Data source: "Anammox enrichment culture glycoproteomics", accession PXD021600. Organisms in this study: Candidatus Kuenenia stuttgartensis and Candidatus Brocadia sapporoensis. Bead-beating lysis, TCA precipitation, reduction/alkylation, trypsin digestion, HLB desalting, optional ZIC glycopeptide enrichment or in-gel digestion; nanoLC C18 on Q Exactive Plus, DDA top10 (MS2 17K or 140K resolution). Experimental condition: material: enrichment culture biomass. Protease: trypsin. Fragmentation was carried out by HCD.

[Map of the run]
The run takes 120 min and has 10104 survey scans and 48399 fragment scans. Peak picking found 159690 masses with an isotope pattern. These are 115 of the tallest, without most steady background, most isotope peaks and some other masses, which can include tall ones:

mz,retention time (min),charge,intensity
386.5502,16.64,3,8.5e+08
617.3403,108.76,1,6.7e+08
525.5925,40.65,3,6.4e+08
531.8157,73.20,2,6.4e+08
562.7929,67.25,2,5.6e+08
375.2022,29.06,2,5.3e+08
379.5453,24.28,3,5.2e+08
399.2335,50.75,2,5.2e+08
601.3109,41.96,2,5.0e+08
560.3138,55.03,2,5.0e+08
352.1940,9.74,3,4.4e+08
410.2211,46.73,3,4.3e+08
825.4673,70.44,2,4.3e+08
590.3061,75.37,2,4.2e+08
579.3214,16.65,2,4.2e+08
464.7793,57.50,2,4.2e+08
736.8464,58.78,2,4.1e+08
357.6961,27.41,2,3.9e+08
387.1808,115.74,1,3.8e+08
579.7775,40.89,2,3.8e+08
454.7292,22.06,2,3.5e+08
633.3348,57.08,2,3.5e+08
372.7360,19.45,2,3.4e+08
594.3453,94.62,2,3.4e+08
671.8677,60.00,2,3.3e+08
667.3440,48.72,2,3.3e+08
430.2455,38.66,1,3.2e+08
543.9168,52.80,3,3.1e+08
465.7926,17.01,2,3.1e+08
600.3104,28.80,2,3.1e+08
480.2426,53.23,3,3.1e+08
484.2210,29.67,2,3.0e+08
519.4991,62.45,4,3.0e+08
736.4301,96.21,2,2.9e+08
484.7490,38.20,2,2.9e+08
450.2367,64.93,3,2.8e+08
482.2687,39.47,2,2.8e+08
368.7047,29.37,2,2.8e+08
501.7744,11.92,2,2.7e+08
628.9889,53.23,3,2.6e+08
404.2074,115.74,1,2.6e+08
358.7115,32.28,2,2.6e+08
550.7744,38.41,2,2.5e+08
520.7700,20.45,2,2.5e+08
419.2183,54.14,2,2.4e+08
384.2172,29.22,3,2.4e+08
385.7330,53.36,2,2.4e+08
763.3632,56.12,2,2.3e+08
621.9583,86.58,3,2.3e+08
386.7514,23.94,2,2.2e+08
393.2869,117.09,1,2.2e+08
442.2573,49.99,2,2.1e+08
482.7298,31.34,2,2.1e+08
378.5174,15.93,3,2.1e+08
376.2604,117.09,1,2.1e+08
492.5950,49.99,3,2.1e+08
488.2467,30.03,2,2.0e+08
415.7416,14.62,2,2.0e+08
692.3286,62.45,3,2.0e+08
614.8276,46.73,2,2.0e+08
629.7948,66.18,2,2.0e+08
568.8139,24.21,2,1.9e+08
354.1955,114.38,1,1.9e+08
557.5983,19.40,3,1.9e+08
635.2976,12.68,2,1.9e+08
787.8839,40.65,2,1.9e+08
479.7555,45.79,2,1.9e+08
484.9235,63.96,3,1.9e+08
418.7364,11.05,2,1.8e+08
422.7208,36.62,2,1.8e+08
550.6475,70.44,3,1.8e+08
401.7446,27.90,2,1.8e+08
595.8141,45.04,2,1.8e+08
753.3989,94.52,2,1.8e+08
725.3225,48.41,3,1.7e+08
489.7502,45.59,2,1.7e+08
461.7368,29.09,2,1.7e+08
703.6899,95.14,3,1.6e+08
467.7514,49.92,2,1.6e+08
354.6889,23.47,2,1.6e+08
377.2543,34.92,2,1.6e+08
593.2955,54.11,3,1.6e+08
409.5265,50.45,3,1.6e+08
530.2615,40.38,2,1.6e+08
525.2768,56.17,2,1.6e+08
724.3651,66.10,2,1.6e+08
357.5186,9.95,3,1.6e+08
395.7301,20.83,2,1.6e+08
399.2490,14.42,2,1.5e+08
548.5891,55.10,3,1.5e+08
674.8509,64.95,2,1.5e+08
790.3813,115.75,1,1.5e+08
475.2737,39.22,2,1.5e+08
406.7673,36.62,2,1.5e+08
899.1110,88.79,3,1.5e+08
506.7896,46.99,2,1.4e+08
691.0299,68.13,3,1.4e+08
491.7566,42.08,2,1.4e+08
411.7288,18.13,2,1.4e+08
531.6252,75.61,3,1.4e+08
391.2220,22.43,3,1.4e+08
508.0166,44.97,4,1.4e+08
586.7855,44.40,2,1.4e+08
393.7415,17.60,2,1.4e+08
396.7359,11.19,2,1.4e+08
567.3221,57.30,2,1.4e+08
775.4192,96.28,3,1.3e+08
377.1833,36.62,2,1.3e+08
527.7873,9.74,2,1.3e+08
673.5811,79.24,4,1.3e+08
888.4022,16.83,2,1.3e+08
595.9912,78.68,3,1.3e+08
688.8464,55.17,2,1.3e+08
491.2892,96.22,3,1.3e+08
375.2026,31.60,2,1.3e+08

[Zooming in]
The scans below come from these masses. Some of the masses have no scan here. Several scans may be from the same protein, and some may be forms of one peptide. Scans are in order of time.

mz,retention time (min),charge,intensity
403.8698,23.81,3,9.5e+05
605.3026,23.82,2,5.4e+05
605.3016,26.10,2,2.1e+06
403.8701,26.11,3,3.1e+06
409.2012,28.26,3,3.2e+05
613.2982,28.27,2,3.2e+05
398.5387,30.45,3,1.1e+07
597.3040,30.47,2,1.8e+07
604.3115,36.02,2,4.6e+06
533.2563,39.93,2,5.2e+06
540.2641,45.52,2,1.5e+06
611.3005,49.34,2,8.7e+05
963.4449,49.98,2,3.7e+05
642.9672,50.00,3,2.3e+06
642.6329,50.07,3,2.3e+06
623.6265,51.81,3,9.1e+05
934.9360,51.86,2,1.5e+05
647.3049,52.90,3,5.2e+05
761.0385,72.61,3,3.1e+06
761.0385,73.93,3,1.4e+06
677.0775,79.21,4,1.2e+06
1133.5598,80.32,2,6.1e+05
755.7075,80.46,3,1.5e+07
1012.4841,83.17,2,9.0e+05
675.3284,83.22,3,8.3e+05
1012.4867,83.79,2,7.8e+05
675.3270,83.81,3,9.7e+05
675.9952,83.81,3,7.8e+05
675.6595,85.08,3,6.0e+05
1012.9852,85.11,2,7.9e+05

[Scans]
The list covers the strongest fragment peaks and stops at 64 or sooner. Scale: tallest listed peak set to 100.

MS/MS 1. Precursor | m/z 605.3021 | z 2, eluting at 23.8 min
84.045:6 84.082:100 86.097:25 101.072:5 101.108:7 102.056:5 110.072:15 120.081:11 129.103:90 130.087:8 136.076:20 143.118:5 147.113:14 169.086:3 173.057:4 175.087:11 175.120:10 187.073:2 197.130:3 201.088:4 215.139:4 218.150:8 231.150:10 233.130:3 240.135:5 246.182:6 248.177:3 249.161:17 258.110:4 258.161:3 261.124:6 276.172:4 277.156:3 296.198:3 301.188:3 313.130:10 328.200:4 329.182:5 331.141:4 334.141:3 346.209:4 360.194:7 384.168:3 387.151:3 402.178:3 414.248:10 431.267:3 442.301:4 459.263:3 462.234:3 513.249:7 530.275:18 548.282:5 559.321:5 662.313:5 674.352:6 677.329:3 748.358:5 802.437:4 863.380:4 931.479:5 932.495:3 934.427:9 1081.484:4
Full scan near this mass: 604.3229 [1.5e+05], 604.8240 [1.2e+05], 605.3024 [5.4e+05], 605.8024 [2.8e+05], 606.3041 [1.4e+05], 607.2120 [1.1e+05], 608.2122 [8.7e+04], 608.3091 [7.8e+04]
Plausible peptides:
* KFADAEW(ox)QAK | probable, 90%
Protein: Cytochrome c-552 Ks_3358 (kustc0563, Q30JB5, Kuenenia stuttgartiensis)
Assigned peaks:
imm. E-H2O 84.045
imm. K-NH3 84.082
imm. Q 101.072
a1 101.108
imm. E 102.056
imm. F 120.081
y1-H2O 129.103
y1-NH3 130.087
y1 147.113
y2 218.150
a2 248.177
b2-H2O 258.161
b2 276.172
y3-H2O 328.200
y3-NH3 329.182
y3 346.209
b4 462.234
y4-H2O 530.275
y4 548.282
b6 662.313
y5 677.329
y6 748.358
y7 863.380
y8 934.427
y9 1081.484

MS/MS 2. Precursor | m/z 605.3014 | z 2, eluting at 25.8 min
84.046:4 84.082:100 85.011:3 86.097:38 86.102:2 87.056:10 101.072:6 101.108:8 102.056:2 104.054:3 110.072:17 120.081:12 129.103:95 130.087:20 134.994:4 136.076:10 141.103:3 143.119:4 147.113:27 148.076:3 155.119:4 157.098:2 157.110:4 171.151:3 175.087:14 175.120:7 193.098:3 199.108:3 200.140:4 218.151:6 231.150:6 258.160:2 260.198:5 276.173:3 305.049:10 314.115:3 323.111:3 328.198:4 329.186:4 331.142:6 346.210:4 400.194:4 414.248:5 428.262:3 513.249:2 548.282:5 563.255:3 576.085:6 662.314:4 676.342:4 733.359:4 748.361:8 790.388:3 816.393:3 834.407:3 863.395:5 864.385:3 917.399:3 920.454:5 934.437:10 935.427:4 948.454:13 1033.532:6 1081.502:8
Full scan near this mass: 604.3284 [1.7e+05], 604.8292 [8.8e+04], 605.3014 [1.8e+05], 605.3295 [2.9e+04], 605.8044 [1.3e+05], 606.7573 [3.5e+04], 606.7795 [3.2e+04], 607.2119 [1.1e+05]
Same precursor as scan 1, but 2 min later. Recurring here: scan 1's y1, y2, y3, y4, y6, y7, y8 and y9.
Plausible peptides:
* KFADAEW(ox)QAK | probable, 90%
Protein: Cytochrome c-552 Ks_3358 (kustc0563, Q30JB5, Kuenenia stuttgartiensis)
Assigned peaks:
imm. E-H2O 84.046
imm. K-NH3 84.082
imm. Q 101.072
a1 101.108
imm. E 102.056
imm. F 120.081
y1-H2O 129.103
y1-NH3 130.087
y1 147.113
y2-H2O 200.140
y2 218.151
b2-H2O 258.160
b2 276.173
y3-H2O 328.198
y3-NH3 329.186
y3 346.210
y4 548.282
b6 662.314
y6 748.361
y7 863.395
b7 864.385
y8-NH3 917.399
y8 934.437
y9 1081.502

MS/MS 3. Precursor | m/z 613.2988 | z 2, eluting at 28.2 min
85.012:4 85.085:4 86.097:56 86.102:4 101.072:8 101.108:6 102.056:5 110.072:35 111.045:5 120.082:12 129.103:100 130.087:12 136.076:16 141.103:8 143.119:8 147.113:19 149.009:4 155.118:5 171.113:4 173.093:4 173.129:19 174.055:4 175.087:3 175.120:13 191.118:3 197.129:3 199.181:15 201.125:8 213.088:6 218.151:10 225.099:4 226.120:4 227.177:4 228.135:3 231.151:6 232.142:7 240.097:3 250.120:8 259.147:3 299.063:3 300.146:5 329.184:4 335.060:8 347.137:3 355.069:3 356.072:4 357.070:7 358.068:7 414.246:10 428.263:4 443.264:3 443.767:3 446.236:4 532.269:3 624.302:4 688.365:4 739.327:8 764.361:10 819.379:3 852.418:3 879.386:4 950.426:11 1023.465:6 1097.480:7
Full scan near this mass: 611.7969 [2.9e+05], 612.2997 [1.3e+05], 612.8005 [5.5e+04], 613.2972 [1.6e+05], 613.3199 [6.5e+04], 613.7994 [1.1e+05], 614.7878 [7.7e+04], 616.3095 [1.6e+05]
Relative to scan 1, the neutral mass is about 15.99 Da heavier. The peaks in common include that scan's y1 and y2. Moved by the same mass: that scan's y6 to 764.361, y7 to 879.386, y8 to 950.426.
Plausible peptides:
* KFADAEW(diox)QAK | probable, 85%
Protein: Cytochrome c-552 Ks_3358 (kustc0563, Q30JB5, Kuenenia stuttgartiensis)
Assigned peaks:
imm. Q 101.072
a1 101.108
imm. E 102.056
imm. F 120.082
y1-H2O 129.103
y1-NH3 130.087
y1 147.113
y2-NH3 201.125
y2 218.151
b2-NH3 259.147
y3-NH3 329.184
y6 764.361
y7 879.386
y8 950.426

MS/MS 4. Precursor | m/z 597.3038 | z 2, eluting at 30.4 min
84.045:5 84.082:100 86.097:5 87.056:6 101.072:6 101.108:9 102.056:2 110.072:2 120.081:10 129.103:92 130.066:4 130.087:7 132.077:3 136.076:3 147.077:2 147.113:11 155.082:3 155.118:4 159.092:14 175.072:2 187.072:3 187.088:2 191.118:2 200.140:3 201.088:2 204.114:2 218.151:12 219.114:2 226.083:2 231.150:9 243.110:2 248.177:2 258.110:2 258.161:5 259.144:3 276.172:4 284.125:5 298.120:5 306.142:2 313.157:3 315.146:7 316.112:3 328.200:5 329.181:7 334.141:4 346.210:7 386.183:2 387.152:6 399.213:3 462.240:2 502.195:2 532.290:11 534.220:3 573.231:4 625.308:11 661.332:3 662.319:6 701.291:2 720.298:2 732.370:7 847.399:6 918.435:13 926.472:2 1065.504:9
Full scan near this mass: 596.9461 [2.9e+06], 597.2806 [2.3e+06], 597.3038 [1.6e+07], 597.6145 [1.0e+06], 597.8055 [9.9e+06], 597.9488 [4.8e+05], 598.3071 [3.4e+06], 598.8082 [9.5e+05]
Relative to scan 2, this peptide measures about 16.00 Da lighter. Recurring here: scan 2's b2, b6, y1, y2 and y3. Moved by the same mass: scan 2's y4 to 532.290, y6 to 732.370, y7 to 847.399, y8 to 918.435, y9 to 1065.504.
Plausible peptides:
* KFADAEWQAK | secure, 99%
Protein: Cytochrome c-552 Ks_3358 (kustc0563, Q30JB5, Kuenenia stuttgartiensis)
Assigned peaks:
imm. E-H2O 84.045
imm. K-NH3 84.082
imm. Q 101.072
a1 101.108
imm. E 102.056
imm. F 120.081
y1-H2O 129.103
y1-NH3 130.087
y1 147.113
imm. W 159.092
y2-H2O 200.140
y2 218.151
a2 248.177
int ADA 258.110
b2-H2O 258.161
b2-NH3 259.144
b2 276.172
y3-H2O 328.200
y3-NH3 329.181
int FAD 334.141
y3 346.210
int WQA 386.183
int ADAE 387.152
b4 462.240
int DAEW 502.195
y4 532.290
y5 661.332
b6 662.319
y6 732.370
y7 847.399
y8 918.435
y9 1065.504

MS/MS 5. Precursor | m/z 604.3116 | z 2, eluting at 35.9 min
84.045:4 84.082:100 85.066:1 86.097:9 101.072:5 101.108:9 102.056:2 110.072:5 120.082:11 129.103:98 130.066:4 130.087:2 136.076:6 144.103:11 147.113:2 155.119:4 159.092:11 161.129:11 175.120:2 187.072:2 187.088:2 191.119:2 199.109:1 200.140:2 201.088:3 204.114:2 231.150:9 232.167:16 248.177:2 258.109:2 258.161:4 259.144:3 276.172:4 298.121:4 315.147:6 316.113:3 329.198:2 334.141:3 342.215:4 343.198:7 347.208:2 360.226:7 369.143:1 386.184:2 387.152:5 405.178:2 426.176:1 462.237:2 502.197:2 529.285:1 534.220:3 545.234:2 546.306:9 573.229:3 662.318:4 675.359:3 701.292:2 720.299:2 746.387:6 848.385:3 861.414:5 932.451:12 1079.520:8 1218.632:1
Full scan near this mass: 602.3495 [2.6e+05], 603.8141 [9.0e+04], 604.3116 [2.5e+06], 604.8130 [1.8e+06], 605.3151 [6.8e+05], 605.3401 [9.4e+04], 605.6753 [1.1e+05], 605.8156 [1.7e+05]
Plausible peptides: none found

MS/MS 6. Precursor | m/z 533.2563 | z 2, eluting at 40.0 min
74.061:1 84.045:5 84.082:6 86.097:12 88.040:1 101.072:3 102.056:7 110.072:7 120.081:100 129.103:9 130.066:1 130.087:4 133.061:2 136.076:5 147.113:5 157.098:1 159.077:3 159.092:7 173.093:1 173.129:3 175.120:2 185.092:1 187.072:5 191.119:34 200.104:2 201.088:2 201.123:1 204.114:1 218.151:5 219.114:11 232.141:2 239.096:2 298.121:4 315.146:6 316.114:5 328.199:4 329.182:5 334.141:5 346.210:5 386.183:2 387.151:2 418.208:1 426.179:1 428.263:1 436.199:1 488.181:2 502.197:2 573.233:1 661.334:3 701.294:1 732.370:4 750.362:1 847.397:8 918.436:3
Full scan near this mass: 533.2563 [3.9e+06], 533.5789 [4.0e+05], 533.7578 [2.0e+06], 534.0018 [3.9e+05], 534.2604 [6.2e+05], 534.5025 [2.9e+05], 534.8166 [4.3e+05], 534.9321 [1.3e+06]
Relative to scan 4, this peptide measures about 128.10 Da lighter. Shared peaks include that scan's y1, y2, y3, y5, y6, y7 and y8. Moved by the same mass: that scan's b4 to 334.141 (b3 here).
Plausible peptides:
* FADAEWQAK | secure, 99%
Protein: Cytochrome c-552 Ks_3358 (kustc0563, Q30JB5, Kuenenia stuttgartiensis)
Assigned peaks:
imm. E-H2O 84.045
imm. K-NH3 84.082
imm. D 88.040
imm. Q 101.072
imm. E 102.056
imm. F 120.081
y1-H2O 129.103
y1-NH3 130.087
y1 147.113
int AD-CO 159.077
imm. W 159.092
int AE-CO 173.093
int AD 187.072
a2 191.119
int QA 200.104
int AE 201.088
y2-NH3 201.123
y2 218.151
b2 219.114
int WQ 315.146
int DAE 316.114
y3-H2O 328.199
y3-NH3 329.182
b3 334.141
y3 346.210
int WQA 386.183
int ADAE 387.151
int DAEW 502.197
y5 661.334
y6 732.370
y7 847.397
y8 918.436

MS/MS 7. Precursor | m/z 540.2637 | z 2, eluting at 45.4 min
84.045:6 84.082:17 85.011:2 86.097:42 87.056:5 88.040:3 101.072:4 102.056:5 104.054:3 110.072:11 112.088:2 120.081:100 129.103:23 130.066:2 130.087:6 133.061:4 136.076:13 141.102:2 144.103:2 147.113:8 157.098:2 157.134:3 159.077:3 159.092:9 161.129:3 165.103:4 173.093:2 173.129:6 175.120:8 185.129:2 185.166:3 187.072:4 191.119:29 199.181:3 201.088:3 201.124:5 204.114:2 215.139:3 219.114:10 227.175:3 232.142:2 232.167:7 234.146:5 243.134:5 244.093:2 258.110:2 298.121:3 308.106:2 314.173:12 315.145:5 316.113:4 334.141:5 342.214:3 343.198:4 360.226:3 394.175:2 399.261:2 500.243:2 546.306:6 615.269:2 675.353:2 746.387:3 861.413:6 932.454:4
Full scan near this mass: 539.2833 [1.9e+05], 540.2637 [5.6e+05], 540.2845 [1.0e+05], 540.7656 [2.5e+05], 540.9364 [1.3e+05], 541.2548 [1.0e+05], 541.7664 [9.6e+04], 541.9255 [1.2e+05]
Plausible peptides: no reliable match

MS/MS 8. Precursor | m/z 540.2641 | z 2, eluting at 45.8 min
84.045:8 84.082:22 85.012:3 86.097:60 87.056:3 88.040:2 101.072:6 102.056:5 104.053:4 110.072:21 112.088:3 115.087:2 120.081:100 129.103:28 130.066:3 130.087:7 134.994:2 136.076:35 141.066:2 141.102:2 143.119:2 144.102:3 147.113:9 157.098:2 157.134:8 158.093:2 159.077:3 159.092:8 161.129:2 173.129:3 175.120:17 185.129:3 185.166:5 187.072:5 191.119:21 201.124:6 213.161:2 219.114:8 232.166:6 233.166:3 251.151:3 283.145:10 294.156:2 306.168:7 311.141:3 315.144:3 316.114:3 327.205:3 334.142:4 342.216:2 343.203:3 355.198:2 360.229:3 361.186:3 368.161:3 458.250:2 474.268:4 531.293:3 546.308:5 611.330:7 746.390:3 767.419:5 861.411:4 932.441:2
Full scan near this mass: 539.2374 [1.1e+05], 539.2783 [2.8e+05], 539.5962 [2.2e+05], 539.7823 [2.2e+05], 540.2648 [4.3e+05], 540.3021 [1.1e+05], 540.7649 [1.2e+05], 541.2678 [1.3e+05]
Plausible peptides: no peptide assigned

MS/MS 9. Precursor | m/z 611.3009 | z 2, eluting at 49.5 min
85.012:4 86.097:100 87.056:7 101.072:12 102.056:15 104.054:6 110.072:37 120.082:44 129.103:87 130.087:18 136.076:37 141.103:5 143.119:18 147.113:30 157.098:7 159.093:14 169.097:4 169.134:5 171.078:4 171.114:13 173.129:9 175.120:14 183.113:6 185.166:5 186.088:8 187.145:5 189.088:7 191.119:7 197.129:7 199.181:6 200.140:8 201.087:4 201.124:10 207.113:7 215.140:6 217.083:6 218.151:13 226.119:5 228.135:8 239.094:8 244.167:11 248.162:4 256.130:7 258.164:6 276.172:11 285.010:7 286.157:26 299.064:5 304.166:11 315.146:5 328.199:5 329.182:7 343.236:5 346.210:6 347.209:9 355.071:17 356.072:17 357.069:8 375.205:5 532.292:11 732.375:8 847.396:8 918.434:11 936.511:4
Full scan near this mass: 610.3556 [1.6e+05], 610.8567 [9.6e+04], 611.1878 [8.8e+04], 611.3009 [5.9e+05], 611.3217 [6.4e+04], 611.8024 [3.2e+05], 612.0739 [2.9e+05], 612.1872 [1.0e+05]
Compared with scan 4, this peptide measures about 27.99 Da heavier. Shared peaks include that scan's y1, y2, y3, y4, y6, y7 and y8. Shifted by that mass: scan 4's b2 to 304.166.
Plausible peptides:
* (fo)-KFADAEWQAK | favoured, 80%
* K(fo)FADAEWQAK | outside chance, 10%
Same sequence; the site is what is uncertain.
Protein: Cytochrome c-552 Ks_3358 (kustc0563, Q30JB5, Kuenenia stuttgartiensis)
Assigned peaks (top candidate):
imm. Q 101.072
imm. E 102.056
imm. F 120.082
a1 129.103
y1-NH3 130.087
y1 147.113
b1 157.098
imm. W 159.093
y2-H2O 200.140
int AE 201.087
y2-NH3 201.124
y2 218.151
a2 276.172
b2-H2O 286.157
b2 304.166
int WQ 315.146
y3-H2O 328.199
y3-NH3 329.182
y3 346.210
a3 347.209
b3 375.205
y4 532.292
y6 732.375
y7 847.396
y8 918.434

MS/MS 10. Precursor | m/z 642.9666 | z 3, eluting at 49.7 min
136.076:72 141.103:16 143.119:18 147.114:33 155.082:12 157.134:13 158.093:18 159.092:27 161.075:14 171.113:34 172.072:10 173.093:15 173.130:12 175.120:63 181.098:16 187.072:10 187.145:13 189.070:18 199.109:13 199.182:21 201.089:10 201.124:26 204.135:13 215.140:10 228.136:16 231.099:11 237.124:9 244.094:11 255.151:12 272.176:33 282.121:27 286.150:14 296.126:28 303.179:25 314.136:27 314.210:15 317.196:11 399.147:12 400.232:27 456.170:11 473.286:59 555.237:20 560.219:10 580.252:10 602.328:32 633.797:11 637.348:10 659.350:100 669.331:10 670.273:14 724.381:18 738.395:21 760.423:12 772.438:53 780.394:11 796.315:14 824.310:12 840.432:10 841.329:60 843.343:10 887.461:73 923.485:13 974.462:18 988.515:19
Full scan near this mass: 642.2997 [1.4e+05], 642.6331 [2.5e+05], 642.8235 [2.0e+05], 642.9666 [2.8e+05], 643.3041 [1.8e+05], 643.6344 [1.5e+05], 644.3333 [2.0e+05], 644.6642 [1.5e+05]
Plausible peptides:
* TC(cam)HGVDGNPTDLGEGLGAR via the M+1 peak | secure, 99%
Protein: Cytochrome c-552 Ks_3358 (kustc0563, Q30JB5, Kuenenia stuttgartiensis)
Assigned peaks:
int LG-CO 143.119
y1-NH3 158.093
int LG 171.113
int GN 172.072
y1 175.120
int PT-H2O 181.098
int GE 187.072
int PT 199.109
int GLG 228.136
int GEG 244.094
y3-NH3 286.150
int PTD-H2O 296.126
y3 303.179
int PTD 314.136
b3 399.147
b4 456.170
y5 473.286
b5 555.237
y6 602.328
y7 659.350
b6 670.273
y8 772.438
b8-NH3 824.310
b8 841.329
y9 887.461
y10 988.515

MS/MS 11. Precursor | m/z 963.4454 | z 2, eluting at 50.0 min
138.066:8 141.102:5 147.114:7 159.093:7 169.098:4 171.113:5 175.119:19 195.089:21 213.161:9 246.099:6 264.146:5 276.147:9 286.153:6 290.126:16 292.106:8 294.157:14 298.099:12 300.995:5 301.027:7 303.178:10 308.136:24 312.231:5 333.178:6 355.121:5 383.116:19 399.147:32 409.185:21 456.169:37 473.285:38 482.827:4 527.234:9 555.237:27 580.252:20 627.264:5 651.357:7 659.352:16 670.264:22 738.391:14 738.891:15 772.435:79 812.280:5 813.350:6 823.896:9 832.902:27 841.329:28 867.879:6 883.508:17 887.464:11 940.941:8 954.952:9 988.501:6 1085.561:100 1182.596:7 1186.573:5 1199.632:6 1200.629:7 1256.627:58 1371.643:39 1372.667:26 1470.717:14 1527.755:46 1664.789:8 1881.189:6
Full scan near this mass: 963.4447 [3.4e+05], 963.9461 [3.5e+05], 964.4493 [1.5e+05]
Plausible peptides:
* TC(cam)HGVDGNPTDLGEGLGAR | secure, 99%
Protein: Cytochrome c-552 Ks_3358 (kustc0563, Q30JB5, Kuenenia stuttgartiensis)
Assigned peaks:
int LG 171.113
y1 175.119
int HG 195.089
y3-NH3 286.153
int HGV 294.157
int C(cam)H 298.099
y3 303.178
int C(cam)HG 355.121
b3 399.147
int HGVD 409.185
b4 456.169
y5 473.285
b5 555.237
y7 659.352
b6 670.264
y8 772.435
y17-H2O(2+) 823.896
y17(2+) 832.902
b8 841.329
b18-NH3(2+) 867.879
y9 887.464
y10 988.501
y11 1085.561
y13 1256.627
y14 1371.643
y15 1470.717
y16 1527.755
y17 1664.789

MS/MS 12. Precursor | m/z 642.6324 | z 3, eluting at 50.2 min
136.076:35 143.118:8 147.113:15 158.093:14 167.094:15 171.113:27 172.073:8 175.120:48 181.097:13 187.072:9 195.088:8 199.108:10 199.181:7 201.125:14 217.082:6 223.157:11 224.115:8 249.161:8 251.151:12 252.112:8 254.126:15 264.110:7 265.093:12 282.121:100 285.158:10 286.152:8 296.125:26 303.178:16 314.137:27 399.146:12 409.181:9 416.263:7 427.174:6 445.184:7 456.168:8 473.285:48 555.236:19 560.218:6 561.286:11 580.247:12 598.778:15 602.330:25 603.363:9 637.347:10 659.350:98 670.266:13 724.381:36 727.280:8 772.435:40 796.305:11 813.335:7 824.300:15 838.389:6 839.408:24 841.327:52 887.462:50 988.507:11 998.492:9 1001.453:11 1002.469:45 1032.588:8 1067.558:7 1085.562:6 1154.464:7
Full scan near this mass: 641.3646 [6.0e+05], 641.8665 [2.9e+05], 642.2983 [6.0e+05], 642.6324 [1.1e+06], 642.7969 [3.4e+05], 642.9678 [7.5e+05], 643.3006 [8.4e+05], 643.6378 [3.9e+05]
The same neutral mass as scan 11, at another charge and at about the same time. Recurring here: that scan's y1, y3, y5, y7, y8, y9, y10 and y11.
Plausible peptides:
* TC(cam)HGVDGNPTDLGEGLGAR | secure, 99%
Protein: Cytochrome c-552 Ks_3358 (kustc0563, Q30JB5, Kuenenia stuttgartiensis)
Assigned peaks:
int LG-CO 143.118
y1-NH3 158.093
int HG-CO 167.094
int LG 171.113
int GN 172.073
y1 175.120
int PT-H2O 181.097
int GE 187.072
int HG 195.088
int PT 199.108
int TD 217.082
y3-NH3 286.152
int PTD-H2O 296.125
y3 303.178
int PTD 314.137
b3 399.146
y4 416.263
b4 456.168
y5 473.285
b5 555.236
y6 602.330
y7 659.350
b6 670.266
b7 727.280
y8 772.435
a8 813.335
b8-NH3 824.300
b8 841.327
y9 887.462
y10 988.507
y11-H2O 1067.558
y11 1085.562
b11 1154.464

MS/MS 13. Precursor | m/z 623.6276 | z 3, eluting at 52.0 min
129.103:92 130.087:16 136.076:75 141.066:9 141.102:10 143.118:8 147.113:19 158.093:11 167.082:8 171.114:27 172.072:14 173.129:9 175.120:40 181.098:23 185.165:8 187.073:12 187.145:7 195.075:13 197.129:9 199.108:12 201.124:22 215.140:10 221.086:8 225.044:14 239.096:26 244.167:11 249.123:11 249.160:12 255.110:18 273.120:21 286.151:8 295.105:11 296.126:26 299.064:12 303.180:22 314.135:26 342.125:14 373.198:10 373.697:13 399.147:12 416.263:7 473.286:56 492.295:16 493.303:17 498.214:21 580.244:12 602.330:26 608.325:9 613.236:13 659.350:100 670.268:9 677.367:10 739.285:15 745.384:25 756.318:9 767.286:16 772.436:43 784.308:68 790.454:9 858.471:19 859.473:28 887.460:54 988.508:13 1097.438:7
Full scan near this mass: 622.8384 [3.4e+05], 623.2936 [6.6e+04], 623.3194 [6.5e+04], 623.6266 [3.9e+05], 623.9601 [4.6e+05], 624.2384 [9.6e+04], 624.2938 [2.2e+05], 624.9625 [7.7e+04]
Relative to scan 12, this peptide measures about 57.01 Da lighter. Recurring here: scan 12's y3, y4, y5, y6, y7, y8, y9 and y10. Shifted by that mass: that scan's b3 to 342.125, b4 to 399.147, b5 to 498.214, b7 to 670.268, b8 to 784.308.
Plausible peptides:
* TCHGVDGNPTDLGEGLGAR | secure, 99%
Protein: Cytochrome c-552 Ks_3358 (kustc0563, Q30JB5, Kuenenia stuttgartiensis)
Assigned peaks:
int LG-CO 143.118
y1-NH3 158.093
int LG 171.114
int GN 172.072
y1 175.120
int PT-H2O 181.098
int GE 187.073
int PT 199.108
y3-NH3 286.151
int PTD-H2O 296.126
y3 303.180
int PTD 314.135
b3 342.125
b4 399.147
y4 416.263
y5 473.286
b5 498.214
y6 602.330
y7 659.350
b7 670.268
a8 756.318
b8-NH3 767.286
y8 772.436
b8 784.308
y9 887.460
y10 988.508
b11 1097.438

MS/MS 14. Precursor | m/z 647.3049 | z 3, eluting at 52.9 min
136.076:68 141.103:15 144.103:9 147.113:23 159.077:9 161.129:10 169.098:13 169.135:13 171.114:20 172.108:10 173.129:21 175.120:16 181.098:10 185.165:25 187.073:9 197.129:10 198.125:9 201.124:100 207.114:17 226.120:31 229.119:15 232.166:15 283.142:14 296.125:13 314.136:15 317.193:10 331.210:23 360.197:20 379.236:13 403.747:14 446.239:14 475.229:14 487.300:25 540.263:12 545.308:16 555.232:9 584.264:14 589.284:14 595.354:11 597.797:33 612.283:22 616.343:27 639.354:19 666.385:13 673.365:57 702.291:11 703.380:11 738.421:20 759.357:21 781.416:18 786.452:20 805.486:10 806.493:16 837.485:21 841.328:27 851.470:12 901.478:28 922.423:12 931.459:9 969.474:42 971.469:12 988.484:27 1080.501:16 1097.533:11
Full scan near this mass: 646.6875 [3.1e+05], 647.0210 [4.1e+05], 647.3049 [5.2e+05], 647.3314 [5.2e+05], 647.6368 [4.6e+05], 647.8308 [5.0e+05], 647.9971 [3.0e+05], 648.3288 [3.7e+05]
Plausible peptides:
* TC(cam)HGVDGNPTDLGEGLGAR(me) | outside chance, 35%
Protein: Cytochrome c-552 Ks_3358 (kustc0563, Q30JB5, Kuenenia stuttgartiensis), if the peptide is right
Assigned peaks:
y1-NH3 172.108
y3 317.193
y5 487.300
b5 555.232
y6 616.343
y7 673.365
y8 786.452
b8 841.328
y9 901.478

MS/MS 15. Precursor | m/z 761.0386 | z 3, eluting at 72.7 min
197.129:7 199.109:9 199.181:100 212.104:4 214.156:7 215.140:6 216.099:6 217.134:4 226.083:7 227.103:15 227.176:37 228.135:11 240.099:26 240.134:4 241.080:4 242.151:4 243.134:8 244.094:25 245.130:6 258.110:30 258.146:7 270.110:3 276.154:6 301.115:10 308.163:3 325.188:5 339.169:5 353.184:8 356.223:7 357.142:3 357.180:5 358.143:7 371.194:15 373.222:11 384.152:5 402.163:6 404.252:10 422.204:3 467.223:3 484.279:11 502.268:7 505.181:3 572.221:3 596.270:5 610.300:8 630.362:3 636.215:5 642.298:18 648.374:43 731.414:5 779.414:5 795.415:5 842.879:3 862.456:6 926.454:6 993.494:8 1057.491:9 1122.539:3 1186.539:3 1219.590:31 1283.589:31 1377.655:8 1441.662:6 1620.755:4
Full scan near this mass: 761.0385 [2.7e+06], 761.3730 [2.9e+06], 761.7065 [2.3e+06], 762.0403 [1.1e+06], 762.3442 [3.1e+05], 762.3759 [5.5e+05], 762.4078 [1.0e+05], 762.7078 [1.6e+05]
Plausible peptides:
* IIEQINEGTPEMM(ox)MPFKEK | uncertain, 60%
* IIEQINEGTPEMMM(ox)PFKEK | outside chance, 35%
Same sequence; the site is what is uncertain.
Protein: Cytochrome c-552 Ks_3358 (kustc0563, Q30JB5, Kuenenia stuttgartiensis)
Assigned peaks (top candidate):
int TP 199.109
a2 199.181
int QI-CO 214.156
int IE-CO 215.140
int NE-CO 216.099
int PF-CO 217.134
int NE-H2O 226.083
int PE 227.103
b2 227.176
int IN 228.135
int EQ-H2O 240.099
int QI 242.151
int IE 243.134
int NE 244.094
int PF 245.130
int EQ 258.110
y2-H2O 258.146
y2 276.154
int NEG 301.115
int INE-H2O 339.169
int IEQ-H2O 353.184
b3 356.223
int INE 357.180
int PEM 358.143
int IEQ 371.194
int NEGT 402.163
y3 404.252
b4 484.279
int PFKE 502.268
int PEMM(ox) 505.181
y10-CH4SO(2+) 610.300
y5-H2O 630.362
y10(2+) 642.298
y5 648.374
y6 779.414
y14(2+) 842.879
y7-CH4SO 862.456
y7 926.454
y8-CH4SO 993.494
y8 1057.491
y9-CH4SO 1122.539
y9 1186.539
y10-CH4SO 1219.590
y10 1283.589
y12-CH4SO 1377.655
y12 1441.662
y14-CH4SO 1620.755

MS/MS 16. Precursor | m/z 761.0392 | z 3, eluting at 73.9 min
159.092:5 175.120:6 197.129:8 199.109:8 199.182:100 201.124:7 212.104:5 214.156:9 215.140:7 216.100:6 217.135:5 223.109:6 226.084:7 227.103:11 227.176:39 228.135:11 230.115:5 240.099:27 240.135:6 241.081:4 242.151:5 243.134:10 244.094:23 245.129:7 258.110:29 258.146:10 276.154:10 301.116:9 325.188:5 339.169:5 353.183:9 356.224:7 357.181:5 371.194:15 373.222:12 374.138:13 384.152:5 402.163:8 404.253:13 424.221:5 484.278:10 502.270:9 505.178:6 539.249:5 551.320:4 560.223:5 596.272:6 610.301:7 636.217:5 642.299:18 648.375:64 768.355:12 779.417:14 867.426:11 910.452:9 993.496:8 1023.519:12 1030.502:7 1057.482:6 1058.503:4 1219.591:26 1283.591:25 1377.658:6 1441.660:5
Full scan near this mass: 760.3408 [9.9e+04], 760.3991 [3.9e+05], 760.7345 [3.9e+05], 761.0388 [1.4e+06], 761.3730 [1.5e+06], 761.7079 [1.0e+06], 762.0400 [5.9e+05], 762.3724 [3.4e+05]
Plausible peptides:
* IIEQINEGTPEM(ox)MMPFKEK | probable, 90%
* IIEQINEGTPEMM(ox)MPFKEK | outside chance, 5%
Same sequence; the site is what is uncertain.
Protein: Cytochrome c-552 Ks_3358 (kustc0563, Q30JB5, Kuenenia stuttgartiensis)
Assigned peaks (top candidate):
int TP 199.109
a2 199.182
int QI-CO 214.156
int IE-CO 215.140
int NE-CO 216.100
int PF-CO 217.135
int NE-H2O 226.084
int PE 227.103
b2 227.176
int IN 228.135
int EQ-CO 230.115
int EQ-H2O 240.099
int QI 242.151
int IE 243.134
int NE 244.094
int PF 245.129
int EQ 258.110
y2-H2O 258.146
y2 276.154
int NEG 301.116
int INE-H2O 339.169
int IEQ-H2O 353.183
b3 356.224
int INE 357.181
int IEQ 371.194
int PFK 373.222
int PEM(ox) 374.138
int NEGT 402.163
y3 404.253
b4 484.278
int PFKE 502.270
int PEM(ox)M 505.178
y4 551.320
y10-CH4SO(2+) 610.301
y10(2+) 642.299
y5 648.375
y6 779.417
y7 910.452
y8-CH4SO 993.496
y10-CH4SO 1219.591
y10 1283.591
y12-CH4SO 1377.658
y12 1441.660

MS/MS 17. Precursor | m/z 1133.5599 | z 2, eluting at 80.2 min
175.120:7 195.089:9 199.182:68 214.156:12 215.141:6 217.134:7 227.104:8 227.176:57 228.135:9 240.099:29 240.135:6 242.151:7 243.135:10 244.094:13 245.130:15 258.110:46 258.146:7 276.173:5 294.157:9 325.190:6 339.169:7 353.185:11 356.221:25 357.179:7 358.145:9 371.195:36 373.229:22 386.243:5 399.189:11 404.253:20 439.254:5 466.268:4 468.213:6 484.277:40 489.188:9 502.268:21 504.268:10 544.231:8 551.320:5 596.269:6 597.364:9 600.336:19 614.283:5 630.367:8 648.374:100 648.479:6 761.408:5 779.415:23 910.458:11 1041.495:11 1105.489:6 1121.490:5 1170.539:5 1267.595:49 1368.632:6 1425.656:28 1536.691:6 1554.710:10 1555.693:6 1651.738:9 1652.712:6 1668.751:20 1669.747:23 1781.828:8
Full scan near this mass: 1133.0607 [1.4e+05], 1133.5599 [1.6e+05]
Plausible peptides:
* IIEQINEGTPEMMMPFKEK via the M+1 peak | secure, 99%
Protein: Cytochrome c-552 Ks_3358 (kustc0563, Q30JB5, Kuenenia stuttgartiensis)
Assigned peaks:
a2 199.182
int QI-CO 214.156
int IE-CO 215.141
int PF-CO 217.134
int PE 227.104
b2 227.176
int IN 228.135
int EQ-H2O 240.099
int QI 242.151
int IE 243.135
int NE 244.094
int PF 245.130
int EQ 258.110
y2-H2O 258.146
int FK 276.173
int INE-H2O 339.169
int IEQ-H2O 353.185
b3 356.221
int INE 357.179
int PEM 358.145
int IEQ 371.195
y3-H2O 386.243
y3 404.253
b4-H2O 466.268
b4 484.277
int PEMM 489.188
int PFKE 502.268
int MPFK 504.268
y4 551.320
b5 597.364
y5-H2O 630.367
y5 648.374
y6-H2O 761.408
y6 779.415
y7 910.458
y8 1041.495
y9 1170.539
y10 1267.595
y11 1368.632
y12 1425.656
y13-H2O 1536.691
y13 1554.710
y14-NH3 1651.738
y14 1668.751
y14 M+1 1669.747
y15 1781.828

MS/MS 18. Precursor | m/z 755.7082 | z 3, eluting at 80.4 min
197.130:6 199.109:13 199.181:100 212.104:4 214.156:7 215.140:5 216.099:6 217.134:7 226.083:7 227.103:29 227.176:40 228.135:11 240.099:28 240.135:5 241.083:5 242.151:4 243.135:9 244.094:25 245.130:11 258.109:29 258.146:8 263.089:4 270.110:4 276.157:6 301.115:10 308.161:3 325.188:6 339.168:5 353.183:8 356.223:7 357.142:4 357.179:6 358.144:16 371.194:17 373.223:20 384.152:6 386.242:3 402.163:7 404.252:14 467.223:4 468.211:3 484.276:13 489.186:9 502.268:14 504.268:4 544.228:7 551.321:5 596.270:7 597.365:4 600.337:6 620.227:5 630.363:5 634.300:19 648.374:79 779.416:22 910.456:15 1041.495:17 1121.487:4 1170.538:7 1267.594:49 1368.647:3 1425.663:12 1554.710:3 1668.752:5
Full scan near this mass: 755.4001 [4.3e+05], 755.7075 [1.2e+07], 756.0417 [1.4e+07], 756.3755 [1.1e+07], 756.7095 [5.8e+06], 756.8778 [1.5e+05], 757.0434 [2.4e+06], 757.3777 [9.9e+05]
Relative to scan 16, the neutral mass is about 15.99 Da lighter. The peaks in common include scan 16's b3, b4, y2, y3, y4, y5, y6 and y7. Shifted by that mass, divided by the ion's charge: that scan's y10 to 1267.594, y10(2+) to 634.300, y12 to 1425.663.
Plausible peptides:
* IIEQINEGTPEMMMPFKEK | secure, 99%
Protein: Cytochrome c-552 Ks_3358 (kustc0563, Q30JB5, Kuenenia stuttgartiensis)
Assigned peaks:
int TP 199.109
a2 199.181
int QI-CO 214.156
int IE-CO 215.140
int NE-CO 216.099
int PF-CO 217.134
int NE-H2O 226.083
int PE 227.103
b2 227.176
int IN 228.135
int EQ-H2O 240.099
int QI 242.151
int IE 243.135
int NE 244.094
int PF 245.130
int EQ 258.109
y2-H2O 258.146
int MM 263.089
y2 276.157
int NEG 301.115
int INE-H2O 339.168
int IEQ-H2O 353.183
b3 356.223
int INE 357.179
int PEM 358.144
int IEQ 371.194
int PFK 373.223
y3-H2O 386.242
int NEGT 402.163
y3 404.252
b4 484.276
int PEMM 489.186
int PFKE 502.268
int MPFK 504.268
y4 551.321
b5 597.365
int PEMMM 620.227
y5-H2O 630.363
y10(2+) 634.300
y5 648.374
y6 779.416
y7 910.456
y8 1041.495
y9 1170.538
y10 1267.594
y11 1368.647
y12 1425.663
y13 1554.710
y14 1668.752

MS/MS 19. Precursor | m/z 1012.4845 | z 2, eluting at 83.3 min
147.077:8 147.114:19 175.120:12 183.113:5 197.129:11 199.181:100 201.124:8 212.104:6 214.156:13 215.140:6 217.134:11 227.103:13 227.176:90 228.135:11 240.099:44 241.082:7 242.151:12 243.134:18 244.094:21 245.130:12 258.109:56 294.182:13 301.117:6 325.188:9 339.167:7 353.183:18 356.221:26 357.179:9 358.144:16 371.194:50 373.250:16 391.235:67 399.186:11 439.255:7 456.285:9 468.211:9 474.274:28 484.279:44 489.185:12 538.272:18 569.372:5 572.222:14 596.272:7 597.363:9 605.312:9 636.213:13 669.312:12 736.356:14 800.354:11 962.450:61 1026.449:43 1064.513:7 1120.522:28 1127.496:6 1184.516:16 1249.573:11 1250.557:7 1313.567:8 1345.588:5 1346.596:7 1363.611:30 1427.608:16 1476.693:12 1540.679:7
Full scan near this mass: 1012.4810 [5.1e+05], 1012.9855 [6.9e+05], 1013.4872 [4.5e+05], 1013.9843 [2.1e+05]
Relative to scan 16, this peptide measures about 257.14 Da lighter. The peaks in common include that scan's b2, b3 and b4. Shifted by that mass: that scan's y3 to 147.114 (y1 here), y4 to 294.182 (y2 here), y5 to 391.235 (y3 here), y10 to 1026.449 (y8 here), y12 to 1184.516 (y10 here).
Plausible peptides:
* IIEQINEGTPEMMM(ox)PFK | probable, 95%
Protein: Cytochrome c-552 Ks_3358 (kustc0563, Q30JB5, Kuenenia stuttgartiensis)
Assigned peaks:
y1 147.114
a2 199.181
int QI-CO 214.156
int IE-CO 215.140
int PF-CO 217.134
int PE 227.103
b2 227.176
int IN 228.135
int EQ-H2O 240.099
int QI 242.151
int IE 243.134
int NE 244.094
int PF 245.130
int EQ 258.109
y2 294.182
int NEG 301.117
int INE-H2O 339.167
int IEQ-H2O 353.183
b3 356.221
int INE 357.179
int PEM 358.144
int IEQ 371.194
y3 391.235
a4 456.285
y4-CH4SO 474.274
b4 484.279
int PEMM 489.185
y4 538.272
a5 569.372
b5 597.363
y5-CH4SO 605.312
y5 669.312
y6-CH4SO 736.356
y6 800.354
y8-CH4SO 962.450
y8 1026.449
y10-CH4SO 1120.522
y9 1127.496
y10 1184.516
y11 1313.567
y12-CH4SO 1363.611
y12 1427.608
y13-CH4SO 1476.693
y13 1540.679

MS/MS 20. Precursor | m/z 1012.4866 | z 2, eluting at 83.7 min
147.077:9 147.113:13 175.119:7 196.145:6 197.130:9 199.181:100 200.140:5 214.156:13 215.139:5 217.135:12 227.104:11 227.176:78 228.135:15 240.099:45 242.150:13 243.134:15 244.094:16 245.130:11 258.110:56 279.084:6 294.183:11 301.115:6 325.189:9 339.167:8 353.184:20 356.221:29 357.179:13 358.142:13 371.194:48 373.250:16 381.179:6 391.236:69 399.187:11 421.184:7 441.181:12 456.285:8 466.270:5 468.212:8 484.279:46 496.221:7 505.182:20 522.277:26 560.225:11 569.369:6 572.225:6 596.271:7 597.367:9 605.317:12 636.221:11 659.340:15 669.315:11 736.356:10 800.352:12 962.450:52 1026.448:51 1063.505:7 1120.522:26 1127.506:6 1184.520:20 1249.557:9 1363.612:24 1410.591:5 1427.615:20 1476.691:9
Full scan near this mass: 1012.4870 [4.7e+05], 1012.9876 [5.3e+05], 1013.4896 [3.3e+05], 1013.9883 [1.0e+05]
The same precursor as scan 19 and at about the same time. A modification may sit on another residue here, which would move the fragments between the two sites. Shared peaks include that scan's y2, y3, y5, y6, y8, y9, y10 and y12.
Plausible peptides:
* IIEQINEGTPEMM(ox)MPFK | probable, 95%
Protein: Cytochrome c-552 Ks_3358 (kustc0563, Q30JB5, Kuenenia stuttgartiensis)
Assigned peaks:
y1 147.113
a2 199.181
int IN-CO 200.140
int QI-CO 214.156
int IE-CO 215.139
int PF-CO 217.135
int PE 227.104
b2 227.176
int IN 228.135
int EQ-H2O 240.099
int QI 242.150
int IE 243.134
int NE 244.094
int PF 245.130
int EQ 258.110
int MM(ox) 279.084
y2 294.183
int NEG 301.115
int INE-H2O 339.167
int IEQ-H2O 353.184
b3 356.221
int INE 357.179
int PEM 358.142
int IEQ 371.194
y3 391.236
a4 456.285
b4-H2O 466.270
b4 484.279
int PEMM(ox) 505.182
y4 522.277
a5 569.369
b5 597.367
y5-CH4SO 605.317
int PEMM(ox)M 636.221
y5 669.315
y6-CH4SO 736.356
y6 800.352
y8-CH4SO 962.450
y8 1026.448
y9-CH4SO 1063.505
y10-CH4SO 1120.522
y9 1127.506
y10 1184.520
y12-CH4SO 1363.612
y12-NH3 1410.591
y12 1427.615
y13-CH4SO 1476.691

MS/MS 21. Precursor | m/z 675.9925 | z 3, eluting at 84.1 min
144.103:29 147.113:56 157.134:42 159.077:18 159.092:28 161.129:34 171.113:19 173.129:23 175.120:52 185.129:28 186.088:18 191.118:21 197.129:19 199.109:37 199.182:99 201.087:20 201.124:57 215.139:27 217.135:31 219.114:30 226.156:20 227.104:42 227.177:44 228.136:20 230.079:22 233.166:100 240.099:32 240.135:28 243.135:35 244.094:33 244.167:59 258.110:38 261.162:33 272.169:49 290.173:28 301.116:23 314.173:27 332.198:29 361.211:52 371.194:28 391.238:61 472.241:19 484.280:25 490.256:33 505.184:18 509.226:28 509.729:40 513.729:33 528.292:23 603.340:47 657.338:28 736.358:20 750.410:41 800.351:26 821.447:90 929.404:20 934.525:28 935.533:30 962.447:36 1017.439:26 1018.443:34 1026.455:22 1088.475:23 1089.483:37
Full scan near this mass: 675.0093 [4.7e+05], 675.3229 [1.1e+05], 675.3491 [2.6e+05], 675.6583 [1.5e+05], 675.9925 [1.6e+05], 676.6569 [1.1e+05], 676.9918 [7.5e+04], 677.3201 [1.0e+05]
Plausible peptides:
* IIEQINEGTPEMM(ox)MPFK via the M+2 peak | outside chance, 30%
* IIEQINEGTPEMMM(ox)PFK via the M+2 peak | outside chance, 30%
* IIEQINEGTPEM(ox)MMPFK via the M+2 peak | outside chance, 20%
Same sequence; the site is what is uncertain.
Protein: Cytochrome c-552 Ks_3358 (kustc0563, Q30JB5, Kuenenia stuttgartiensis), if the peptide is right
Assigned peaks (top candidate):
y1 147.113
a2 199.182
b2 227.177
y3 391.238
b4 484.280
y8(2+) 513.729
y6-CH4SO 736.358
y6 800.351
y7 929.404
y8-CH4SO 962.447
y8 1026.455

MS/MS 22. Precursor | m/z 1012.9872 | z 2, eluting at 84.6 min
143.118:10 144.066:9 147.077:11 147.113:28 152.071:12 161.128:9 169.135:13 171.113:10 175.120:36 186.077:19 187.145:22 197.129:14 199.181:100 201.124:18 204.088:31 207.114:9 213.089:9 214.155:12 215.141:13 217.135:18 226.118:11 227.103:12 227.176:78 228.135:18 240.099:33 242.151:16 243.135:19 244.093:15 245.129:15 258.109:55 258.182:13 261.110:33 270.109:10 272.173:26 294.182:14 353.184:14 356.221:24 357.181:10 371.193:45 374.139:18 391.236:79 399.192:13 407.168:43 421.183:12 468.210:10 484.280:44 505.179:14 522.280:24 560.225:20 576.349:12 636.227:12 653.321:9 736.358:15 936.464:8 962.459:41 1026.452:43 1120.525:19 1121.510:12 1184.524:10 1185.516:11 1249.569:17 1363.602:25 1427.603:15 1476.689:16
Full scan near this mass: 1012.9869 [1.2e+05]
Plausible peptides:
* IIEQINEGTPEM(ox)MMPFK via the M+1 peak | probable, 95%
Protein: Cytochrome c-552 Ks_3358 (kustc0563, Q30JB5, Kuenenia stuttgartiensis)
Assigned peaks:
y1 147.113
a2 199.181
b2 227.176
y2 294.182
int IEQ-H2O 353.184
b3 356.221
int INE 357.181
int IEQ 371.193
int PEM(ox) 374.139
y3 391.236
b4 484.280
int PEM(ox)M 505.179
y4 522.280
int PEM(ox)MM 636.227
y5 653.321
y6-CH4SO 736.358
y8-CH4SO 962.459
y8 1026.452
y10-CH4SO 1120.525
y10 1184.524
y11-CH4SO 1249.569
y12-CH4SO 1363.602
y12 1427.603
y13-CH4SO 1476.689

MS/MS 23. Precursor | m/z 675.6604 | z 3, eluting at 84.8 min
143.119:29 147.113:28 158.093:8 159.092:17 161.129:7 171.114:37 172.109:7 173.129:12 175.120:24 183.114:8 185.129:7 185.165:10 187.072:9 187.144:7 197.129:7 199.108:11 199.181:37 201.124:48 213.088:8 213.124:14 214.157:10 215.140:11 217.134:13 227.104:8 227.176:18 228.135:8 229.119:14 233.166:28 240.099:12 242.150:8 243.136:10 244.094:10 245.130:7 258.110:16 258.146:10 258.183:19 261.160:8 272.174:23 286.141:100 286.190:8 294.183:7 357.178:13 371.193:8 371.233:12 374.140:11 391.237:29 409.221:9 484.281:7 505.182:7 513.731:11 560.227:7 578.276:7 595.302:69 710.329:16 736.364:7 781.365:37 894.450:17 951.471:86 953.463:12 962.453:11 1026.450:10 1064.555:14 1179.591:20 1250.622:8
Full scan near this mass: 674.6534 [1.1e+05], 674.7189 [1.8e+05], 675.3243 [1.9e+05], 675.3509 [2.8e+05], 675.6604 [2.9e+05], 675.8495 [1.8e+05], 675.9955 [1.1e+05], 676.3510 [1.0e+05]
Plausible peptides:
* IIEQINEGTPEM(ox)MMPFK via the M+1 peak | outside chance, 30%
* IIEQINEGTPEMM(ox)MPFK via the M+1 peak | outside chance, 25%
* IIEQINEGTPEMMM(ox)PFK via the M+1 peak | outside chance, 15%
Same sequence; the site is what is uncertain.
Protein: Cytochrome c-552 Ks_3358 (kustc0563, Q30JB5, Kuenenia stuttgartiensis), if the peptide is right
Assigned peaks (top candidate):
y1 147.113
a2 199.181
b2 227.176
y2 294.183
y3 391.237
b4 484.281
y8(2+) 513.731
y8-CH4SO 962.453
y8 1026.450

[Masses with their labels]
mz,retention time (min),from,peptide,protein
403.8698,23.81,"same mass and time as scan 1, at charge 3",KFADAEW(ox)QAK,Cytochrome c-552 Ks_3358 (Q30JB5)
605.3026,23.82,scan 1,KFADAEW(ox)QAK,Cytochrome c-552 Ks_3358 (Q30JB5)
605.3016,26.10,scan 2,KFADAEW(ox)QAK,Cytochrome c-552 Ks_3358 (Q30JB5)
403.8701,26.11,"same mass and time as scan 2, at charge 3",KFADAEW(ox)QAK,Cytochrome c-552 Ks_3358 (Q30JB5)
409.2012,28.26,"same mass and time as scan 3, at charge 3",KFADAEW(diox)QAK,Cytochrome c-552 Ks_3358 (Q30JB5)
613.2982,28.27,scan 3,KFADAEW(diox)QAK,Cytochrome c-552 Ks_3358 (Q30JB5)
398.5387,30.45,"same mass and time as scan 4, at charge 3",KFADAEWQAK,Cytochrome c-552 Ks_3358 (Q30JB5)
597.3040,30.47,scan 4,KFADAEWQAK,Cytochrome c-552 Ks_3358 (Q30JB5)
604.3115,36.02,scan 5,unknown,-
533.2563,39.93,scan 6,FADAEWQAK,Cytochrome c-552 Ks_3358 (Q30JB5)
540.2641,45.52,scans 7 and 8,unknown,-
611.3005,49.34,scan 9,(fo)-KFADAEWQAK (site uncertain),Cytochrome c-552 Ks_3358 (Q30JB5)
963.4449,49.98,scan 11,TC(cam)HGVDGNPTDLGEGLGAR,Cytochrome c-552 Ks_3358 (Q30JB5)
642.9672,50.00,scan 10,TC(cam)HGVDGNPTDLGEGLGAR via the M+1 peak,Cytochrome c-552 Ks_3358 (Q30JB5)
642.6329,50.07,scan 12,TC(cam)HGVDGNPTDLGEGLGAR,Cytochrome c-552 Ks_3358 (Q30JB5)
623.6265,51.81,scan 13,TCHGVDGNPTDLGEGLGAR,Cytochrome c-552 Ks_3358 (Q30JB5)
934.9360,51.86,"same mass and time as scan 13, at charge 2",TCHGVDGNPTDLGEGLGAR,Cytochrome c-552 Ks_3358 (Q30JB5)
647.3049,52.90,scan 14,TC(cam)HGVDGNPTDLGEGLGAR(me) (only a guess),"Cytochrome c-552 Ks_3358 (Q30JB5), if the peptide is right"
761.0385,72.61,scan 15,IIEQINEGTPEMM(ox)MPFKEK (site uncertain),Cytochrome c-552 Ks_3358 (Q30JB5)
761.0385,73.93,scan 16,IIEQINEGTPEM(ox)MMPFKEK (site uncertain),Cytochrome c-552 Ks_3358 (Q30JB5)
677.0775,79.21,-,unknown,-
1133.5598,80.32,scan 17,IIEQINEGTPEMMMPFKEK via the M+1 peak,Cytochrome c-552 Ks_3358 (Q30JB5)
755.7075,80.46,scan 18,IIEQINEGTPEMMMPFKEK,Cytochrome c-552 Ks_3358 (Q30JB5)
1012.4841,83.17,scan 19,IIEQINEGTPEMMM(ox)PFK,Cytochrome c-552 Ks_3358 (Q30JB5)
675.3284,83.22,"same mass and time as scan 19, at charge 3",IIEQINEGTPEMMM(ox)PFK,Cytochrome c-552 Ks_3358 (Q30JB5)
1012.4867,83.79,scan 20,IIEQINEGTPEMM(ox)MPFK,Cytochrome c-552 Ks_3358 (Q30JB5)
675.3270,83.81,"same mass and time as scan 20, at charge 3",IIEQINEGTPEMM(ox)MPFK,Cytochrome c-552 Ks_3358 (Q30JB5)
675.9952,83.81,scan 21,IIEQINEGTPEMM(ox)MPFK via the M+2 peak (only a guess),"Cytochrome c-552 Ks_3358 (Q30JB5), if the peptide is right"
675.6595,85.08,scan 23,IIEQINEGTPEM(ox)MMPFK via the M+1 peak (only a guess),"Cytochrome c-552 Ks_3358 (Q30JB5), if the peptide is right"
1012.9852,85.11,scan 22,IIEQINEGTPEM(ox)MMPFK via the M+1 peak,Cytochrome c-552 Ks_3358 (Q30JB5)

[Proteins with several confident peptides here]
- Scans 1, 2, 3, 4, 6, 9, 10, 11, 12, 13, 15, 16, 17, 18, 19, 20 and 22: 5 peptides of Cytochrome c-552 Ks_3358 (kustc0563, Q30JB5, Kuenenia stuttgartiensis). These scans cover residues 45-73 and 79-97 of its 115 residues. Scans 14, 21 and 23 may belong here too.